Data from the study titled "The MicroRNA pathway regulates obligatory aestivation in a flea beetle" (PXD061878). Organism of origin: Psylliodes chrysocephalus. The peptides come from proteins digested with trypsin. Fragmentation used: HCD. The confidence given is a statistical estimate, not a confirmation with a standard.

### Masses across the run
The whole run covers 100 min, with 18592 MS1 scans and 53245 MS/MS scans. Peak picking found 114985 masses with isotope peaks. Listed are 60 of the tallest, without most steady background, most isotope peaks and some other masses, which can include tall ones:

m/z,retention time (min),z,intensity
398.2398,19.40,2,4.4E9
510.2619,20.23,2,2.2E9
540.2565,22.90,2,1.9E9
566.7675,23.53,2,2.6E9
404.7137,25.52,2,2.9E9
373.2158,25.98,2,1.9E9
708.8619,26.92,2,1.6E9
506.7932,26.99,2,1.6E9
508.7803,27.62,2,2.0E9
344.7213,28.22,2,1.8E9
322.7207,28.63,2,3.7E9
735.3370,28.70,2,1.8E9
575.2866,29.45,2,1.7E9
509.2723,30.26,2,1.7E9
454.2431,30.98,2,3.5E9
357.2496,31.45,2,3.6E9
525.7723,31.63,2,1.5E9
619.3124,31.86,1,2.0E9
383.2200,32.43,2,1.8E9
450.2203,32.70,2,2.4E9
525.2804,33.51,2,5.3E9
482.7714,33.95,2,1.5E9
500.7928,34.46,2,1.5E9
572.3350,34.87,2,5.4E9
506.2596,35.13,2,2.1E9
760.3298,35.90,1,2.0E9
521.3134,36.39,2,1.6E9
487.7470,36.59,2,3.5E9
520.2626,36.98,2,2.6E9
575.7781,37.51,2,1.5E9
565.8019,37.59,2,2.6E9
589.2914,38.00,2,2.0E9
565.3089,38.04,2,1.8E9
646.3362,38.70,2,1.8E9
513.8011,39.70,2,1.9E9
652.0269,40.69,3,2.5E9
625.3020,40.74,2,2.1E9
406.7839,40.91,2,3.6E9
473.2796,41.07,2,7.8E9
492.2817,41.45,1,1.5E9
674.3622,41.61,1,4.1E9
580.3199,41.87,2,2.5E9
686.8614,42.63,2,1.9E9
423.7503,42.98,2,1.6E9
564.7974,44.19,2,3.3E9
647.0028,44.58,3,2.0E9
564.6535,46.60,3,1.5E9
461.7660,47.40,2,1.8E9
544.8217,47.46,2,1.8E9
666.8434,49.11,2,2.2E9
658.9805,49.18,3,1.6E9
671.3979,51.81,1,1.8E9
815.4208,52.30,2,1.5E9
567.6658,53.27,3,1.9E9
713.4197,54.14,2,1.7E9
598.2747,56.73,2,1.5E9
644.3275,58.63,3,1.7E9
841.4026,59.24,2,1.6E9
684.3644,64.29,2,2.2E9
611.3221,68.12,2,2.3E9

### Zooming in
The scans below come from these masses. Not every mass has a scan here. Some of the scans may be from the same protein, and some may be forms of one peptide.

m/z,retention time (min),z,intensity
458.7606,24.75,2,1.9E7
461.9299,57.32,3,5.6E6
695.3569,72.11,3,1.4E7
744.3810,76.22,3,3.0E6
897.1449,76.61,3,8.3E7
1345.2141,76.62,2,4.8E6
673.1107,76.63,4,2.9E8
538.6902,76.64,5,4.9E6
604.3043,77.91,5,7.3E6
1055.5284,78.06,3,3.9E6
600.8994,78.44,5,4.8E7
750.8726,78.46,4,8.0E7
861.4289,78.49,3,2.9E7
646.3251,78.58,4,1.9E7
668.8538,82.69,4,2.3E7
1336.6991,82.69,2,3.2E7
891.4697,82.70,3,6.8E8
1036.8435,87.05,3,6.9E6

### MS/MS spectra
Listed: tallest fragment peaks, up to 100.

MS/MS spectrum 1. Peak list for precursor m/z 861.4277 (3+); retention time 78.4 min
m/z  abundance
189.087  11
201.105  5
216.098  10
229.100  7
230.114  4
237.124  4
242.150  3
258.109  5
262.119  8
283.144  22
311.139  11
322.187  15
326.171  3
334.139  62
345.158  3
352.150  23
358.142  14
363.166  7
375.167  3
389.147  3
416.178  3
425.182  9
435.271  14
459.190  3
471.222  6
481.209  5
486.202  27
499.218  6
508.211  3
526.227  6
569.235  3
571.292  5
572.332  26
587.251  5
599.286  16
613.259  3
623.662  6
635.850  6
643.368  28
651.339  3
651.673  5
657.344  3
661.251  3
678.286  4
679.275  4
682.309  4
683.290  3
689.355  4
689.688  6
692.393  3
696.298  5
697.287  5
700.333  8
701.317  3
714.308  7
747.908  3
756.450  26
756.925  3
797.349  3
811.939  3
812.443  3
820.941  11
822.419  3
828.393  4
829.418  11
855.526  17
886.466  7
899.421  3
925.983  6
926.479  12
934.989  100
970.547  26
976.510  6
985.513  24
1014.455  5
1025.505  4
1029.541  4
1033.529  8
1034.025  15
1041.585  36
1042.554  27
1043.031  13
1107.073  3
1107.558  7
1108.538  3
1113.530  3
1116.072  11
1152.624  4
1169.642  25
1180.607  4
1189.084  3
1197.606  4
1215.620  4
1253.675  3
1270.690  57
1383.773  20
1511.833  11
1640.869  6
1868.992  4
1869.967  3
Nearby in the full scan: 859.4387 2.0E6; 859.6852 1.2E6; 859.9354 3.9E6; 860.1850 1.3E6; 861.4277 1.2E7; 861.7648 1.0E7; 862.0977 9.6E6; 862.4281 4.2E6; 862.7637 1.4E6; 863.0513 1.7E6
Suggested sequence: STYFNTPMEQITQADVLAHLFR
P(correct): 99%
From: Uncharacterized protein (PSYICH_LOCUS1754, A0A9P0CJC7)
What each peak is: 189.09 [b2], 201.11 [PM-CO internal], 216.10 [NT internal], 229.10 [PM internal], 230.11 [TQ internal], 242.15 [QI internal], 258.11 [EQ internal], 262.12 [FN internal], 283.14 [YF-CO internal], 311.14 [YF internal], 322.19 [y2], 334.14 [b3-H2O], 345.16 [FNT-H2O internal], 352.15 [b3], 358.14 [PME internal], 363.17 [FNT internal], 389.15 [MEQ internal], 416.18 [TQAD internal], 425.18 [YFN internal], 435.27 [y3], 459.19 [TPME internal], 471.22 [a4], 481.21 [b4-H2O], 486.20 [PMEQ internal], 499.22 [b4], 526.23 [TYFN internal], 572.33 [y4], 599.29 [PMEQI internal], 613.26 [b5], 635.85 [y11++], 643.37 [y5], 692.39 [y12++], 696.30 [b6-H2O], 697.29 [b6-NH3], 700.33 [PMEQIT internal], 714.31 [b6], 747.91 [y13-NH3++], 756.45 [y6], 811.94 [y14-H2O++], 812.44 [y14-H2O++ isotope], 820.94 [y14++], 855.53 [y7], 886.47 [y15++], 925.98 [y16-H2O++], 926.48 [y16-NH3++], 934.99 [y16++], 970.55 [y8], 976.51 [y17-H2O++], 985.51 [y17++], 1033.53 [y18-H2O++], 1034.03 [y18-NH3++], 1041.59 [y9], 1107.07 [y19-H2O++], 1107.56 [y19-NH3++], 1116.07 [y19++], 1152.62 [y10-NH3], 1169.64 [y10], 1189.08 [y20-NH3++], 1197.61 [y20++], 1253.68 [y11-NH3], 1270.69 [y11], 1383.77 [y12], 1511.83 [y13], 1640.87 [y14]

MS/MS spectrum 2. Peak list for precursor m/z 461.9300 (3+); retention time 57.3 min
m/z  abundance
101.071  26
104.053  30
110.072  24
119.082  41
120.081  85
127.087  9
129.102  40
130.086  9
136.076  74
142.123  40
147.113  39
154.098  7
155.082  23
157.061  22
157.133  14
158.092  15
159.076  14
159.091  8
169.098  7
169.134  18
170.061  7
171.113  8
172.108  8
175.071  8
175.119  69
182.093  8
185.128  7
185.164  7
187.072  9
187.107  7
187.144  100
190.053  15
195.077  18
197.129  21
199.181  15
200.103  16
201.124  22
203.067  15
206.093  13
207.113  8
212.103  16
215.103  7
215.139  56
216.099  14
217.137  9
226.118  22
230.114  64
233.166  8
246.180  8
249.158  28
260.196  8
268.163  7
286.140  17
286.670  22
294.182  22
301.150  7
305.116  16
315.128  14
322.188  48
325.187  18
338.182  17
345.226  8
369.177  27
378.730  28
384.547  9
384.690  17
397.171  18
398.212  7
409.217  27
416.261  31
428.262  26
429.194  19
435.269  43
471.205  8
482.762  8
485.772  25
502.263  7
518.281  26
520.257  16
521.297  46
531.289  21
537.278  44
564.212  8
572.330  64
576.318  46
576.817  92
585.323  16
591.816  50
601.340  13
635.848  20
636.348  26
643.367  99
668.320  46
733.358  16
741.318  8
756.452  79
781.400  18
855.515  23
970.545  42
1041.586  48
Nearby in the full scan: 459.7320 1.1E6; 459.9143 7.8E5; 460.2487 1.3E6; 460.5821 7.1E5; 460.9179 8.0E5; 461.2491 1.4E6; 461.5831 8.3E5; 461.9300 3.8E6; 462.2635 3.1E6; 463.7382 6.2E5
Relative to scan 1, the neutral mass is about 1198.49 Da lighter. Recurring here: that scan's y3, y4, y5, y6, y7, y8, y9 and y11++.
Suggested sequence: ITQADVLAHLFR
P(correct): 99%
From: Uncharacterized protein (PSYICH_LOCUS1754, A0A9P0CJC7)
What each peak is: 101.07 [imm. Q], 110.07 [imm. H], 120.08 [imm. F], 157.13 [LA-CO internal], 158.09 [y1-NH3], 159.08 [AD-CO internal], 172.11 [QA-CO internal], 175.12 [y1], 185.13 [LA internal], 187.07 [AD internal], 187.11 [DV-CO internal], 187.14 [a2], 197.13 [b2-H2O], 200.10 [QA internal], 212.10 [TQ-H2O internal], 215.10 [DV internal], 215.14 [b2], 230.11 [TQ internal], 286.14 [ADV internal], 286.67 [y4++], 301.15 [TQA internal], 315.13 [QAD internal], 322.19 [y2], 325.19 [b3-H2O], 378.73 [y6++], 428.26 [y7++], 435.27 [y3], 485.77 [y8++], 521.30 [y9++], 572.33 [y4], 576.32 [y10-H2O++], 576.82 [y10-NH3++], 585.32 [y10++], 635.85 [y11++], 636.35 [y11++ isotope], 643.37 [y5], 756.45 [y6], 855.52 [y7], 970.55 [y8], 1041.59 [y9]

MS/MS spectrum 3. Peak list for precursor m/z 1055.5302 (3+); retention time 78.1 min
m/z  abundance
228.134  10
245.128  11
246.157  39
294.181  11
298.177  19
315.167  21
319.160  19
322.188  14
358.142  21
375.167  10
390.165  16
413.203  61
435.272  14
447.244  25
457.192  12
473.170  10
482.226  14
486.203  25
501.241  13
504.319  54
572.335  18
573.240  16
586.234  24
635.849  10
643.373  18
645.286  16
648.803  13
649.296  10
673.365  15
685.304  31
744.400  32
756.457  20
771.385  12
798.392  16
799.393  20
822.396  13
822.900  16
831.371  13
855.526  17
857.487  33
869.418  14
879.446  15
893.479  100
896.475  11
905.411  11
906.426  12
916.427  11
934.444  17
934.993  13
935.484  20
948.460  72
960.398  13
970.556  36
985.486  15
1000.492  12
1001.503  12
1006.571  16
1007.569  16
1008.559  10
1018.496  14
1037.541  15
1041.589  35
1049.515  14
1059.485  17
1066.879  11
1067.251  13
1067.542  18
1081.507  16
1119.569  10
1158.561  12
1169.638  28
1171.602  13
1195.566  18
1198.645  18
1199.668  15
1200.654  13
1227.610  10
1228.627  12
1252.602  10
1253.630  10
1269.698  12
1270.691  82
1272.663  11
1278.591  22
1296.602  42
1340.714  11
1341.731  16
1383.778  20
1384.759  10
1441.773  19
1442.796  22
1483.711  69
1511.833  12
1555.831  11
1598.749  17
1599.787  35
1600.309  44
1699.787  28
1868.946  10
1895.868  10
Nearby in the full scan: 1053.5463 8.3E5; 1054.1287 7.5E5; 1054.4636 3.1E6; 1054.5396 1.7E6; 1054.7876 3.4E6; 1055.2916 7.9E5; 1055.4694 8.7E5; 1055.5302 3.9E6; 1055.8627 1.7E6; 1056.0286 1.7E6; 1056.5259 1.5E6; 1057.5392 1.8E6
Suggested sequence: LFQH(cam)STYFNTPMEQITQADVLAHLFR
P(correct): 35%
Next best: (cam)-LFQHSTYFNTPMEQITQADVLAHLFR (prob. 15%); something else (prob. 50%)
From: Uncharacterized protein (PSYICH_LOCUS1754, A0A9P0CJC7), if the peptide is right
What each peak is (first sequence): 322.19 [y2], 358.14 [PME internal], 435.27 [y3], 486.20 [PMEQ internal], 572.34 [y4], 635.85 [y11++], 643.37 [y5], 648.80 [b10++], 756.46 [y6], 771.39 [b6], 855.53 [y7], 916.43 [b7-H2O], 934.44 [b7], 934.99 [y16++], 970.56 [y8], 1041.59 [y9], 1049.52 [precursor-H2O+++], 1081.51 [b8], 1169.64 [y10], 1195.57 [b9], 1252.60 [b21-H2O++], 1270.69 [y11], 1278.59 [b10-H2O], 1296.60 [b10], 1383.78 [y12], 1511.83 [y13], 1868.95 [y16]

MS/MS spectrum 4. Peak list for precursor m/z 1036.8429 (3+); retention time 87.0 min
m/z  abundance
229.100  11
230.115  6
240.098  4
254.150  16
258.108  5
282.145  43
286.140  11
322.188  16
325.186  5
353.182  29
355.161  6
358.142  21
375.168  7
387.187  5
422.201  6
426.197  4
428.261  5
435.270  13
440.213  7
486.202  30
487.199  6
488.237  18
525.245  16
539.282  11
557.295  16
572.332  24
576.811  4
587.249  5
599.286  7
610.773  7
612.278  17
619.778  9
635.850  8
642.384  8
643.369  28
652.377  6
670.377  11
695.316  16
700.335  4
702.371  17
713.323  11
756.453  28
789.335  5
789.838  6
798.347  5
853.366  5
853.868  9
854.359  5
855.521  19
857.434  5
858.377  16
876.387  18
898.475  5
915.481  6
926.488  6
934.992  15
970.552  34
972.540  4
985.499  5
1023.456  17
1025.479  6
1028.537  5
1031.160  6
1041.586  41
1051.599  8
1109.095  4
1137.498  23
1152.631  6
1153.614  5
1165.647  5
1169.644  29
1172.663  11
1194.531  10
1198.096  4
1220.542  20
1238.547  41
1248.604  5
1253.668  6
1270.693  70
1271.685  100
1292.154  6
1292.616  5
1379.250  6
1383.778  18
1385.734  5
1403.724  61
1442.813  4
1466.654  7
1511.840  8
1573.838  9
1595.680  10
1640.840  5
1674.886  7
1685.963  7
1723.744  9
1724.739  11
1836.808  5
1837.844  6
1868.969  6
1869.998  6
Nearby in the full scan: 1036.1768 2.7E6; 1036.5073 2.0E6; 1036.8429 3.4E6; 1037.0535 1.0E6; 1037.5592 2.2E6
Compared with scan 1, the neutral mass is about 526.25 Da heavier. The peaks in common include that scan's y8, y9, y10, y11, y11++, y12, y13 and y16++.
Suggested sequence: LFQHSTYFN(deam)TPMEQITQADVLAHLFR
P(correct): 80%
Next best: something else (prob. 20%)
From: Uncharacterized protein (PSYICH_LOCUS1754, A0A9P0CJC7), if the peptide is right
What each peak is: 286.14 [ADV internal], 322.19 [y2], 358.14 [PME internal], 428.26 [y7++], 435.27 [y3], 486.20 [PMEQ internal], 572.33 [y4], 576.81 [y10-NH3++], 599.29 [PMEQI internal], 612.28 [b10-NH3++], 635.85 [y11++], 643.37 [y5], 700.34 [PMEQIT internal], 756.45 [y6], 855.52 [y7], 934.99 [y16++], 970.55 [y8], 1025.48 [b17-H2O++], 1041.59 [y9], 1169.64 [y10], 1198.10 [y20++], 1253.67 [y11-NH3], 1270.69 [y11], 1271.69 [y11 isotope], 1383.78 [y12], 1511.84 [y13], 1868.97 [y16]

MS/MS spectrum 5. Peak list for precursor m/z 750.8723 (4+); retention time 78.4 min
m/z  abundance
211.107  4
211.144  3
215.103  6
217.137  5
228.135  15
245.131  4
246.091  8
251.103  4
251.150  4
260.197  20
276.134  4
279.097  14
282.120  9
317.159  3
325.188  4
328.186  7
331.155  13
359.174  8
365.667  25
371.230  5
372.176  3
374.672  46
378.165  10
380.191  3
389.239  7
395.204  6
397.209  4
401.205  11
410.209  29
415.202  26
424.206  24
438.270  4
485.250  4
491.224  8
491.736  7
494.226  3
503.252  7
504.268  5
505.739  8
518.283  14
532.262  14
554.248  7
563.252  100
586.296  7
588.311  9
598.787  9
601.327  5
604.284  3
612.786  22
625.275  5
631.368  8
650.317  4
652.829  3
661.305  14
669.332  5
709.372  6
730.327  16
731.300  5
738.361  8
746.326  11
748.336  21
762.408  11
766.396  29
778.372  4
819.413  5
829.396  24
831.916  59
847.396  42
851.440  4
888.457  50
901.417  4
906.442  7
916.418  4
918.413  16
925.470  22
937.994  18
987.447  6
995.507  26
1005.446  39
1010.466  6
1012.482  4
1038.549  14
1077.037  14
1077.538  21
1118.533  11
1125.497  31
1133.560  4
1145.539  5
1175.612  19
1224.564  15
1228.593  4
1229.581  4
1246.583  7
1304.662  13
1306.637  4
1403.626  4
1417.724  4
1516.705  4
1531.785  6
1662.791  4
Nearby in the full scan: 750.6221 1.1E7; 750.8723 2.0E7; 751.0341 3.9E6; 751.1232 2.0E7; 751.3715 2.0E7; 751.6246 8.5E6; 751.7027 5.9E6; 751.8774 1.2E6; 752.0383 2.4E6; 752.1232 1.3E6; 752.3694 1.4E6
Suggested sequence: SGHLHESVYDVLMNLEHLYMIEELK isolated at M+1
P(correct): 99%
From: Uncharacterized protein (PSYICH_LOCUS1754, A0A9P0CJC7)
What each peak is: 215.10 [DV internal], 217.14 [LM-CO internal], 228.14 [NL internal], 245.13 [LM internal], 246.09 [MN internal], 251.10 [YD-CO internal], 251.15 [HL internal], 260.20 [y2], 279.10 [YD internal], 282.12 [b3], 328.19 [DVL internal], 331.16 [b6++], 359.17 [LMN internal], 365.67 [b7-H2O++], 371.23 [y3-H2O], 372.18 [IEE internal], 374.67 [b7++], 378.17 [VYD internal], 380.19 [LHE internal], 389.24 [y3], 395.20 [b4], 415.20 [b8-H2O++], 424.21 [b8++], 504.27 [a5], 505.74 [b9++], 518.28 [y4], 532.26 [b5], 554.25 [b10-H2O++], 563.25 [b10++], 588.31 [y9++], 612.79 [b11++], 631.37 [y5], 652.83 [y10++], 661.31 [b6], 669.33 [b12++], 709.37 [y11++], 730.33 [b7-H2O], 748.34 [b7], 762.41 [y6], 766.40 [y12++], 829.40 [b8-H2O], 831.92 [y13++], 888.46 [y14++], 925.47 [y7], 937.99 [y15++], 995.51 [y16++], 1010.47 [b9], 1038.55 [y8], 1077.04 [y17++], 1077.54 [y17++ isotope], 1125.50 [b10], 1175.61 [y9], 1224.56 [b11], 1304.66 [y10], 1531.79 [y12]

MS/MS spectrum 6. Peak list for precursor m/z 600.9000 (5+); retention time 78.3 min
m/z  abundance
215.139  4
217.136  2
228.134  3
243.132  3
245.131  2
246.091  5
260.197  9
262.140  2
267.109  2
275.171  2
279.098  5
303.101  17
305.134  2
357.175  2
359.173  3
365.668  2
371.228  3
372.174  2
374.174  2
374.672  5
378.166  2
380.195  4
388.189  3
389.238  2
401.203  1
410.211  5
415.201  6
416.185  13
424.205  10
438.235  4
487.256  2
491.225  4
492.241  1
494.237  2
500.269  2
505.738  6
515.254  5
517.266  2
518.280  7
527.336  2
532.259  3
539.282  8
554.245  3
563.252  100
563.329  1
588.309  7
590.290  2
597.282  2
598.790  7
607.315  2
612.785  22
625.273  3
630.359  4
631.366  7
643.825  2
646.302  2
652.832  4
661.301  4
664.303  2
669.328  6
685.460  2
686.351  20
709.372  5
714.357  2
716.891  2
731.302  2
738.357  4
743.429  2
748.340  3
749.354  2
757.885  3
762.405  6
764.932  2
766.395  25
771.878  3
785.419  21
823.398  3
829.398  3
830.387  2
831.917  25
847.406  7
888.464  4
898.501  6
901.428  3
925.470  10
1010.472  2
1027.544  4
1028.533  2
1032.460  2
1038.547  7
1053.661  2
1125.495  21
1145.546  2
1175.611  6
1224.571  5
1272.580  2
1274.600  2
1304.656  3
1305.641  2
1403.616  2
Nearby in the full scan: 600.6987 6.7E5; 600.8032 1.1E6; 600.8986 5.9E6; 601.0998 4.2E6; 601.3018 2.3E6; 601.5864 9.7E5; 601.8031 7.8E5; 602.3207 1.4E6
Suggested sequence: SGHLHESVYDVLMNLEHLYMIEELK isolated at M+1
P(correct): 99%
From: Uncharacterized protein (PSYICH_LOCUS1754, A0A9P0CJC7)
What each peak is: 215.14 [LE-CO internal], 217.14 [LM-CO internal], 228.13 [NL internal], 243.13 [LE internal], 245.13 [LM internal], 246.09 [MN internal], 260.20 [y2], 267.11 [HE internal], 279.10 [YD internal], 357.18 [NLE internal], 359.17 [LMN internal], 365.67 [b7-H2O++], 371.23 [y3-H2O], 372.17 [IEE internal], 374.17 [MIE internal], 374.67 [b7++], 378.17 [VYD internal], 380.20 [LHE internal], 389.24 [y3], 415.20 [b8-H2O++], 424.21 [b8++], 494.24 [NLEH internal], 500.27 [y4-H2O], 505.74 [b9++], 518.28 [y4], 532.26 [b5], 554.25 [b10-H2O++], 563.25 [b10++], 588.31 [y9++], 612.79 [b11++], 631.37 [y5], 643.83 [y10-H2O++], 652.83 [y10++], 661.30 [b6], 669.33 [b12++], 709.37 [y11++], 748.34 [b7], 757.89 [y12-NH3++], 762.41 [y6], 766.40 [y12++], 829.40 [b8-H2O], 831.92 [y13++], 847.41 [b8], 888.46 [y14++], 925.47 [y7], 1010.47 [b9], 1038.55 [y8], 1125.50 [b10], 1175.61 [y9], 1224.57 [b11], 1304.66 [y10]

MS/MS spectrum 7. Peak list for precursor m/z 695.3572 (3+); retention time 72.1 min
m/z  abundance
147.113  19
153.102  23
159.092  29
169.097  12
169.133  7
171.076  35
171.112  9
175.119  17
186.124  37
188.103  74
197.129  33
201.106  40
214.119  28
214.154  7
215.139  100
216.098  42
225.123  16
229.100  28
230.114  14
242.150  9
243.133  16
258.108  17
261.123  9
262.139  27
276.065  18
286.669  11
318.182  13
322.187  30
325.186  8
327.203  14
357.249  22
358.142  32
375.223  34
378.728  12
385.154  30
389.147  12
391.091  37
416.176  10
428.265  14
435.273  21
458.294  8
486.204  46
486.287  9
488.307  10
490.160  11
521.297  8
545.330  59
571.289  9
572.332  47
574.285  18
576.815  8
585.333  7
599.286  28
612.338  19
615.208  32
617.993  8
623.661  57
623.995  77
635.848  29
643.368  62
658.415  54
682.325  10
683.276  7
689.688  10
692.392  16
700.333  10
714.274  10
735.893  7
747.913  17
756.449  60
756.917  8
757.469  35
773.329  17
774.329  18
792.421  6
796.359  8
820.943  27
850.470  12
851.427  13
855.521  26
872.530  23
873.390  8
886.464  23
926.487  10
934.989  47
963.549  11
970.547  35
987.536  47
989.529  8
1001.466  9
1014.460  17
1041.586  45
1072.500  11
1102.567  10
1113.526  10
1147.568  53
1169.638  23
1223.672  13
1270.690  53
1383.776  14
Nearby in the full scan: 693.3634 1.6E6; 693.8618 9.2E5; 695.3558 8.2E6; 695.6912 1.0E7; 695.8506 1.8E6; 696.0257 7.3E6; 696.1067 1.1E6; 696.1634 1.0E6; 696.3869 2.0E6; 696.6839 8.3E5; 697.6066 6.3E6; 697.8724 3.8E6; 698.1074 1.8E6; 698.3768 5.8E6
Against scan 1, this peptide measures about 498.21 Da lighter. The peaks in common include scan 1's y10, y11, y11++, y12, y12++, y14++, y15++ and y16++. Shifted by that mass: that scan's b6 to 216.10 (b2 here).
Suggested sequence: NTPMEQITQADVLAHLFR
P(correct): 99%
From: Uncharacterized protein (PSYICH_LOCUS1754, A0A9P0CJC7)
What each peak is: 175.12 [y1], 188.10 [a2], 216.10 [b2], 286.67 [y4++], 322.19 [y2], 358.14 [PME internal], 378.73 [y6++], 389.15 [MEQ internal], 416.18 [TQAD internal], 428.27 [y7++], 435.27 [y3], 486.20 [PMEQ internal], 521.30 [y9++], 572.33 [y4], 576.82 [y10-NH3++], 599.29 [PMEQI internal], 623.66 [y16+++], 624.00 [y16+++ isotope], 635.85 [y11++], 643.37 [y5], 683.28 [b6-H2O], 689.69 [precursor-NH3+++], 692.39 [y12++], 700.33 [PMEQIT internal], 747.91 [y13-NH3++], 756.45 [y6], 796.36 [b7-H2O], 820.94 [y14++], 855.52 [y7], 886.46 [y15++], 934.99 [y16++], 970.55 [y8], 1041.59 [y9], 1169.64 [y10], 1270.69 [y11], 1383.78 [y12]

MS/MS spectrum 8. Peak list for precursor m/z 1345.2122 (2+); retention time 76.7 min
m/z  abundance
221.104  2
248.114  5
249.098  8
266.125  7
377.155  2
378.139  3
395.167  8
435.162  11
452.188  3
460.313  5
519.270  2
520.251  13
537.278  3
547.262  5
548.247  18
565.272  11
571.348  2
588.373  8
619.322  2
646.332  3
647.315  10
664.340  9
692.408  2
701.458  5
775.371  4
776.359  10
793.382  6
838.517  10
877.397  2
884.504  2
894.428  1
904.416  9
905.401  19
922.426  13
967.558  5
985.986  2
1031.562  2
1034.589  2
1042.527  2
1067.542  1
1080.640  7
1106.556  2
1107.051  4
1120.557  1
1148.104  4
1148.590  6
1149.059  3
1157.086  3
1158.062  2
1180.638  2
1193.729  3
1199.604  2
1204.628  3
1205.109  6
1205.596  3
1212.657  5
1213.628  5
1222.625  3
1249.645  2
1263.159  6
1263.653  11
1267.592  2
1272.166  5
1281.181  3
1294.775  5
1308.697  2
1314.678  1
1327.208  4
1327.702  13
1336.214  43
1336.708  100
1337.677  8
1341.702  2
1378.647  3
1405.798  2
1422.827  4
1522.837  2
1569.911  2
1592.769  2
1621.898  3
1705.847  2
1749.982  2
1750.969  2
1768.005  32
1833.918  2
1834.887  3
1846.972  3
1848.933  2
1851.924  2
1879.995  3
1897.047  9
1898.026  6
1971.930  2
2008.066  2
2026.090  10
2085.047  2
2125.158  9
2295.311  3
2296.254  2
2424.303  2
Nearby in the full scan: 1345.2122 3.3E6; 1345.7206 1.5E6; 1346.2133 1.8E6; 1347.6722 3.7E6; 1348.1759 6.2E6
Suggested sequence: QHEGIVEEPTFQTILEHIQTLVK
P(correct): 99%
From: Uncharacterized protein (PSYICH_LOCUS1754, A0A9P0CJC7)
What each peak is: 248.11 [b2-H2O], 249.10 [b2-NH3], 266.13 [b2], 377.16 [b3-H2O], 378.14 [b3-NH3], 395.17 [b3], 435.16 [b4-NH3], 452.19 [b4], 460.31 [y4], 537.28 [a5], 547.26 [b5-H2O], 548.25 [b5-NH3], 565.27 [b5], 571.35 [y5-NH3], 588.37 [y5], 646.33 [b6-H2O], 647.32 [b6-NH3], 664.34 [b6], 701.46 [y6], 775.37 [b7-H2O], 776.36 [b7-NH3], 793.38 [b7], 838.52 [y7], 884.50 [y15++], 894.43 [a8], 904.42 [b8-H2O], 905.40 [b8-NH3], 922.43 [b8], 967.56 [y8], 985.99 [b17-H2O++], 1042.53 [b18-H2O++], 1080.64 [y9], 1106.56 [b19-H2O++], 1107.05 [b19-NH3++], 1157.09 [b20-H2O++], 1193.73 [y10], 1212.66 [y21++], 1213.63 [b21-H2O++], 1222.63 [b21++], 1263.16 [b22-H2O++], 1263.65 [b22-NH3++], 1267.59 [b11], 1272.17 [b22++], 1281.18 [y22++], 1294.78 [y11], 1336.21 [precursor-H2O++], 1336.71 [precursor-NH3++], 1405.80 [y12-NH3], 1422.83 [y12], 1569.91 [y13], 1592.77 [b14-NH3], 1705.85 [b15-NH3], 1749.98 [y15-H2O], 1750.97 [y15-NH3], 1768.01 [y15], 1833.92 [b16-H2O], 1834.89 [b16-NH3], 1851.92 [b16], 1897.05 [y16], 1971.93 [b17-NH3], 2008.07 [y17-H2O], 2026.09 [y17], 2085.05 [b18-NH3], 2125.16 [y18], 2424.30 [y21]

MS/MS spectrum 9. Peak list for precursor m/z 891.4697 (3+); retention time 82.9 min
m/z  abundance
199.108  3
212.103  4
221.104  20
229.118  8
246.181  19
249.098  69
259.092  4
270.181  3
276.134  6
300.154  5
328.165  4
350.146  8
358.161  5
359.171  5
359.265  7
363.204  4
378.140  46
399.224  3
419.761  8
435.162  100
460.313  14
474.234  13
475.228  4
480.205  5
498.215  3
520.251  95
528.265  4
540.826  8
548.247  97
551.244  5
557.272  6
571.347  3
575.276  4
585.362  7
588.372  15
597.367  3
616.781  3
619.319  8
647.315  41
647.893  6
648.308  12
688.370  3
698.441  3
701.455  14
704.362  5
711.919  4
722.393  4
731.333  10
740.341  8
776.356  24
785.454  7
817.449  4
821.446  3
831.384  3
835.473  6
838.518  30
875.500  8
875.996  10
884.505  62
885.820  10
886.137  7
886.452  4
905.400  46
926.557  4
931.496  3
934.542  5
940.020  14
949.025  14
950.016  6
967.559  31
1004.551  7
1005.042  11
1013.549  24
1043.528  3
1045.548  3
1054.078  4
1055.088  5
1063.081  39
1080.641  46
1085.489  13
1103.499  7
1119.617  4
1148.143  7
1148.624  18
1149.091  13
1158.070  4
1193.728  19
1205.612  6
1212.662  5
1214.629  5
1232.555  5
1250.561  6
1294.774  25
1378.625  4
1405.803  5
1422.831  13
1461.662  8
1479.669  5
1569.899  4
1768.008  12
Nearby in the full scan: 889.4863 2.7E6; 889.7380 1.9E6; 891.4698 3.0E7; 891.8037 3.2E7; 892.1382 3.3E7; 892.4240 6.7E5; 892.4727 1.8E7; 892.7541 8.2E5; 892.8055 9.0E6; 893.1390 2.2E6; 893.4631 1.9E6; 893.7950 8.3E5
Compared with scan 8, this peptide measures about 17.02 Da lighter. The peaks in common include scan 8's y9, y10, y11, y12, y13, y15, y15++ and y21++. Moved by the same mass: that scan's b2 to 249.10, b3 to 378.14, b4 to 435.16, b5 to 548.25, b6 to 647.32.
Suggested sequence: (pyro)-QHEGIVEEPTFQTILEHIQTLVK
P(correct): 99%
From: Uncharacterized protein (PSYICH_LOCUS1754, A0A9P0CJC7)
What each peak is: 199.11 [PT internal], 221.10 [a2], 229.12 [VE internal], 246.18 [y2], 249.10 [b2], 259.09 [EE internal], 270.18 [GIV internal], 276.13 [FQ internal], 300.15 [EGI internal], 350.15 [a3], 358.16 [VEE internal], 359.27 [y3], 378.14 [b3], 399.22 [EGIV internal], 419.76 [y7++], 435.16 [b4], 460.31 [y4], 474.23 [PTFQ internal], 520.25 [a5], 540.83 [y9++], 548.25 [b5], 571.35 [y5-NH3], 588.37 [y5], 597.37 [y10++], 616.78 [b11-H2O++], 619.32 [a6], 647.32 [b6], 647.89 [y11++], 688.37 [PTFQTI internal], 701.46 [y6], 711.92 [y12++], 731.33 [b13-H2O++], 740.34 [b13++], 776.36 [b7], 785.45 [y13++], 838.52 [y7], 875.50 [y15-H2O++], 876.00 [y15-NH3++], 884.51 [y15++], 905.40 [b8], 940.02 [y16-H2O++], 949.03 [y16++], 967.56 [y8], 1005.04 [y17-NH3++], 1013.55 [y17++], 1054.08 [y18-H2O++], 1063.08 [y18++], 1080.64 [y9], 1085.49 [b10-H2O], 1103.50 [b10], 1119.62 [y19++], 1148.14 [y20++], 1193.73 [y10], 1212.66 [y21++], 1232.56 [b11-H2O], 1250.56 [b11], 1294.77 [y11], 1378.63 [b12], 1405.80 [y12-NH3], 1422.83 [y12], 1461.66 [b13-H2O], 1479.67 [b13], 1569.90 [y13], 1768.01 [y15]

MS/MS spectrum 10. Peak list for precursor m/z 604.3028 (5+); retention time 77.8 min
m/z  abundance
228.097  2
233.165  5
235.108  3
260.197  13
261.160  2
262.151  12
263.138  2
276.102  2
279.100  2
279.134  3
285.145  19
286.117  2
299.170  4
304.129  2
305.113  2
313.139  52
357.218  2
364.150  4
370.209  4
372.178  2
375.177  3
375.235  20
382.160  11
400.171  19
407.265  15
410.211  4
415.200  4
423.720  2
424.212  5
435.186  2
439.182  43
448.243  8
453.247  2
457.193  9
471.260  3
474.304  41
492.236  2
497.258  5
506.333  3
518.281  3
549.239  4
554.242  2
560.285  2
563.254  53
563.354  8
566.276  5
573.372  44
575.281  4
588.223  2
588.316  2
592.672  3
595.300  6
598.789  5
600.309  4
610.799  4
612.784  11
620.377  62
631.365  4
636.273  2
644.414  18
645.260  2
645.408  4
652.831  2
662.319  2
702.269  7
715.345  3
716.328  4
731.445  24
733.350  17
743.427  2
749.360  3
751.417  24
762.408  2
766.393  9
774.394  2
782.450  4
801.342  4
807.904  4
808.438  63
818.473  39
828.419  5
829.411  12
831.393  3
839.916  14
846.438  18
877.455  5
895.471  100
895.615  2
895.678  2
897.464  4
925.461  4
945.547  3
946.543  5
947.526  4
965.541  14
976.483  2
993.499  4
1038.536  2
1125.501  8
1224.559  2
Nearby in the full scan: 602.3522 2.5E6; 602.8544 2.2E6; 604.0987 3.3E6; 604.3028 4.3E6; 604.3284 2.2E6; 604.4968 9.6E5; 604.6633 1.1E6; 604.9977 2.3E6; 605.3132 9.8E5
Suggested sequence: SGHLHESVYDVLM(ox)NLEHLYMIEELK isolated at M+2
P(correct): 90%
From: Uncharacterized protein (PSYICH_LOCUS1754, A0A9P0CJC7)
What each peak is: 260.20 [y2], 415.20 [b8-H2O++], 424.21 [b8++], 518.28 [y4], 554.24 [b10-H2O++], 560.29 [y13+++], 563.25 [b10++], 588.32 [y9++], 612.78 [b11++], 631.37 [y5], 652.83 [y10++], 762.41 [y6], 766.39 [y12++], 829.41 [b8-H2O], 831.39 [y13-NH3++], 839.92 [y13++], 925.46 [y7], 1038.54 [y8], 1125.50 [b10], 1224.56 [b11]

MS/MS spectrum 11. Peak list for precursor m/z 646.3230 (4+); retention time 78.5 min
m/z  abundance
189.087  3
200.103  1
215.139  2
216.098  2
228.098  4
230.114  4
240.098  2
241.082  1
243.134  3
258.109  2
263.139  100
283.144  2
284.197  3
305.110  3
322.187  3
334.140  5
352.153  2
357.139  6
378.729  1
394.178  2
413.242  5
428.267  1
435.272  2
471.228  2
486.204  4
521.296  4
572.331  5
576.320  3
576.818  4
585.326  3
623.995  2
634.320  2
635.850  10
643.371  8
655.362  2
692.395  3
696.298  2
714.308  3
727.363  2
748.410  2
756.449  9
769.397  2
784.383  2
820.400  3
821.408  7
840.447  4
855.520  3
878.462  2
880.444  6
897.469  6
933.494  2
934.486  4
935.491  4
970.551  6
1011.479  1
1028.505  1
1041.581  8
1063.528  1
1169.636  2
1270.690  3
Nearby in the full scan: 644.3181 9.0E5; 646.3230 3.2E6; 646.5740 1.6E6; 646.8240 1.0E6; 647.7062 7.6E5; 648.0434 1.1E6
Same neutral mass as scan 1, in a different charge state and at about the same time. Shared peaks include scan 1's y6, y7, y8, y9, y10, y11, y11++ and y12++.
Suggested sequence: STYFNTPMEQITQADVLAHLFR
P(correct): 99%
From: Uncharacterized protein (PSYICH_LOCUS1754, A0A9P0CJC7)
What each peak is: 189.09 [b2], 284.20 [VLA internal], 322.19 [y2], 334.14 [b3-H2O], 352.15 [b3], 378.73 [y6++], 428.27 [y7++], 435.27 [y3], 486.20 [PMEQ internal], 521.30 [y9++], 572.33 [y4], 576.32 [y10-H2O++], 576.82 [y10-NH3++], 585.33 [y10++], 635.85 [y11++], 643.37 [y5], 692.40 [y12++], 696.30 [b6-H2O], 714.31 [b6], 756.45 [y6], 855.52 [y7], 970.55 [y8], 1041.58 [y9], 1169.64 [y10], 1270.69 [y11]

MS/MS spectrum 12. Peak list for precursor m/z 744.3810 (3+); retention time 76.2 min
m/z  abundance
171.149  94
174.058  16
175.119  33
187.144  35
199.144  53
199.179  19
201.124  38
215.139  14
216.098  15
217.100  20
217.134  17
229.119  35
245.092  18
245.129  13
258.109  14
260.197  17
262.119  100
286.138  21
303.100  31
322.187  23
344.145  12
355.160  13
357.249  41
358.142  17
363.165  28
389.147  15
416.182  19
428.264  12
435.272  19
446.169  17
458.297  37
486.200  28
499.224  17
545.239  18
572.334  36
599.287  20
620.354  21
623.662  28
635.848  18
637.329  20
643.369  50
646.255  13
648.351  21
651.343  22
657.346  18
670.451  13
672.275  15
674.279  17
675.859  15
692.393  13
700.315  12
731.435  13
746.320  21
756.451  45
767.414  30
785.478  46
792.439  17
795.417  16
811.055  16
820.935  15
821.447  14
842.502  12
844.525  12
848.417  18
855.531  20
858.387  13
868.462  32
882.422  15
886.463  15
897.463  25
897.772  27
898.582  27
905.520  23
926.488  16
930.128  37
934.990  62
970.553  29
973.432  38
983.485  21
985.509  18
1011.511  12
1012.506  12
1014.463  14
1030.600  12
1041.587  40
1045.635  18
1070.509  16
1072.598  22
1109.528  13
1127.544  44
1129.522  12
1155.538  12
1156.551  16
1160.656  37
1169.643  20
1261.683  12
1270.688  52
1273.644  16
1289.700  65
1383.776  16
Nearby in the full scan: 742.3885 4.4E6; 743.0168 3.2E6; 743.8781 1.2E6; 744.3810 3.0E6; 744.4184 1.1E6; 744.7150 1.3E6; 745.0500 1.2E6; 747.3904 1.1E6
Against scan 7, this peptide measures about 147.07 Da heavier. Recurring here: that scan's y11, y11++, y12, y12++, y14++, y15++, y16++ and y16+++. Shifted by that mass: that scan's b2 to 363.17 (b3 here).
Suggested sequence: FNTPMEQITQADVLAHLFR
P(correct): 99%
From: Uncharacterized protein (PSYICH_LOCUS1754, A0A9P0CJC7)
What each peak is: 175.12 [y1], 245.09 [b2-NH3], 262.12 [b2], 286.14 [ADV internal], 322.19 [y2], 358.14 [PME internal], 363.17 [b3], 389.15 [MEQ internal], 428.26 [y7++], 435.27 [y3], 486.20 [PMEQ internal], 572.33 [y4], 599.29 [PMEQI internal], 623.66 [y16+++], 635.85 [y11++], 643.37 [y5], 657.35 [y17+++], 692.39 [y12++], 756.45 [y6], 820.94 [y14++], 886.46 [y15++], 934.99 [y16++], 970.55 [y8], 985.51 [y17++], 1041.59 [y9], 1169.64 [y10], 1270.69 [y11], 1383.78 [y12]

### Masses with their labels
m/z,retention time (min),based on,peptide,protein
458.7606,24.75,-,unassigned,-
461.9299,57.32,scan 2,ITQADVLAHLFR,Uncharacterized protein (A0A9P0CJC7)
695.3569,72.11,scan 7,NTPMEQITQADVLAHLFR,Uncharacterized protein (A0A9P0CJC7)
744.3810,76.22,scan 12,FNTPMEQITQADVLAHLFR,Uncharacterized protein (A0A9P0CJC7)
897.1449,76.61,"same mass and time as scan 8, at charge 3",QHEGIVEEPTFQTILEHIQTLVK,Uncharacterized protein (A0A9P0CJC7)
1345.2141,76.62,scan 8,QHEGIVEEPTFQTILEHIQTLVK,Uncharacterized protein (A0A9P0CJC7)
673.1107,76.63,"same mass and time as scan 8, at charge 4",QHEGIVEEPTFQTILEHIQTLVK,Uncharacterized protein (A0A9P0CJC7)
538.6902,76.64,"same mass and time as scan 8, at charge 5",QHEGIVEEPTFQTILEHIQTLVK,Uncharacterized protein (A0A9P0CJC7)
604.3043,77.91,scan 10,SGHLHESVYDVLM(ox)NLEHLYMIEELK isolated at M+2,Uncharacterized protein (A0A9P0CJC7)
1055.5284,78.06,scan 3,LFQH(cam)STYFNTPMEQITQADVLAHLFR (only a guess),"Uncharacterized protein (A0A9P0CJC7), if the peptide is right"
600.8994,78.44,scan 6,SGHLHESVYDVLMNLEHLYMIEELK isolated at M+1,Uncharacterized protein (A0A9P0CJC7)
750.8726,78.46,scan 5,SGHLHESVYDVLMNLEHLYMIEELK isolated at M+1,Uncharacterized protein (A0A9P0CJC7)
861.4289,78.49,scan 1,STYFNTPMEQITQADVLAHLFR,Uncharacterized protein (A0A9P0CJC7)
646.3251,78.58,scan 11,STYFNTPMEQITQADVLAHLFR,Uncharacterized protein (A0A9P0CJC7)
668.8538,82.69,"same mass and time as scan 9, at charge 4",(pyro)-QHEGIVEEPTFQTILEHIQTLVK,Uncharacterized protein (A0A9P0CJC7)
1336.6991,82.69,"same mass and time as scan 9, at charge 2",(pyro)-QHEGIVEEPTFQTILEHIQTLVK,Uncharacterized protein (A0A9P0CJC7)
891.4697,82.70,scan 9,(pyro)-QHEGIVEEPTFQTILEHIQTLVK,Uncharacterized protein (A0A9P0CJC7)
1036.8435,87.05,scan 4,LFQHSTYFN(deam)TPMEQITQADVLAHLFR (uncertain),"Uncharacterized protein (A0A9P0CJC7), if the peptide is right"

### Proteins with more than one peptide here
- Scans 1, 2, 5, 6, 7, 8, 9, 10, 11 and 12: 6 peptides of Uncharacterized protein (PSYICH_LOCUS1754, A0A9P0CJC7). These scans cover residues 93-162 of its 466 residues. Scans 3 and 4 may belong here too.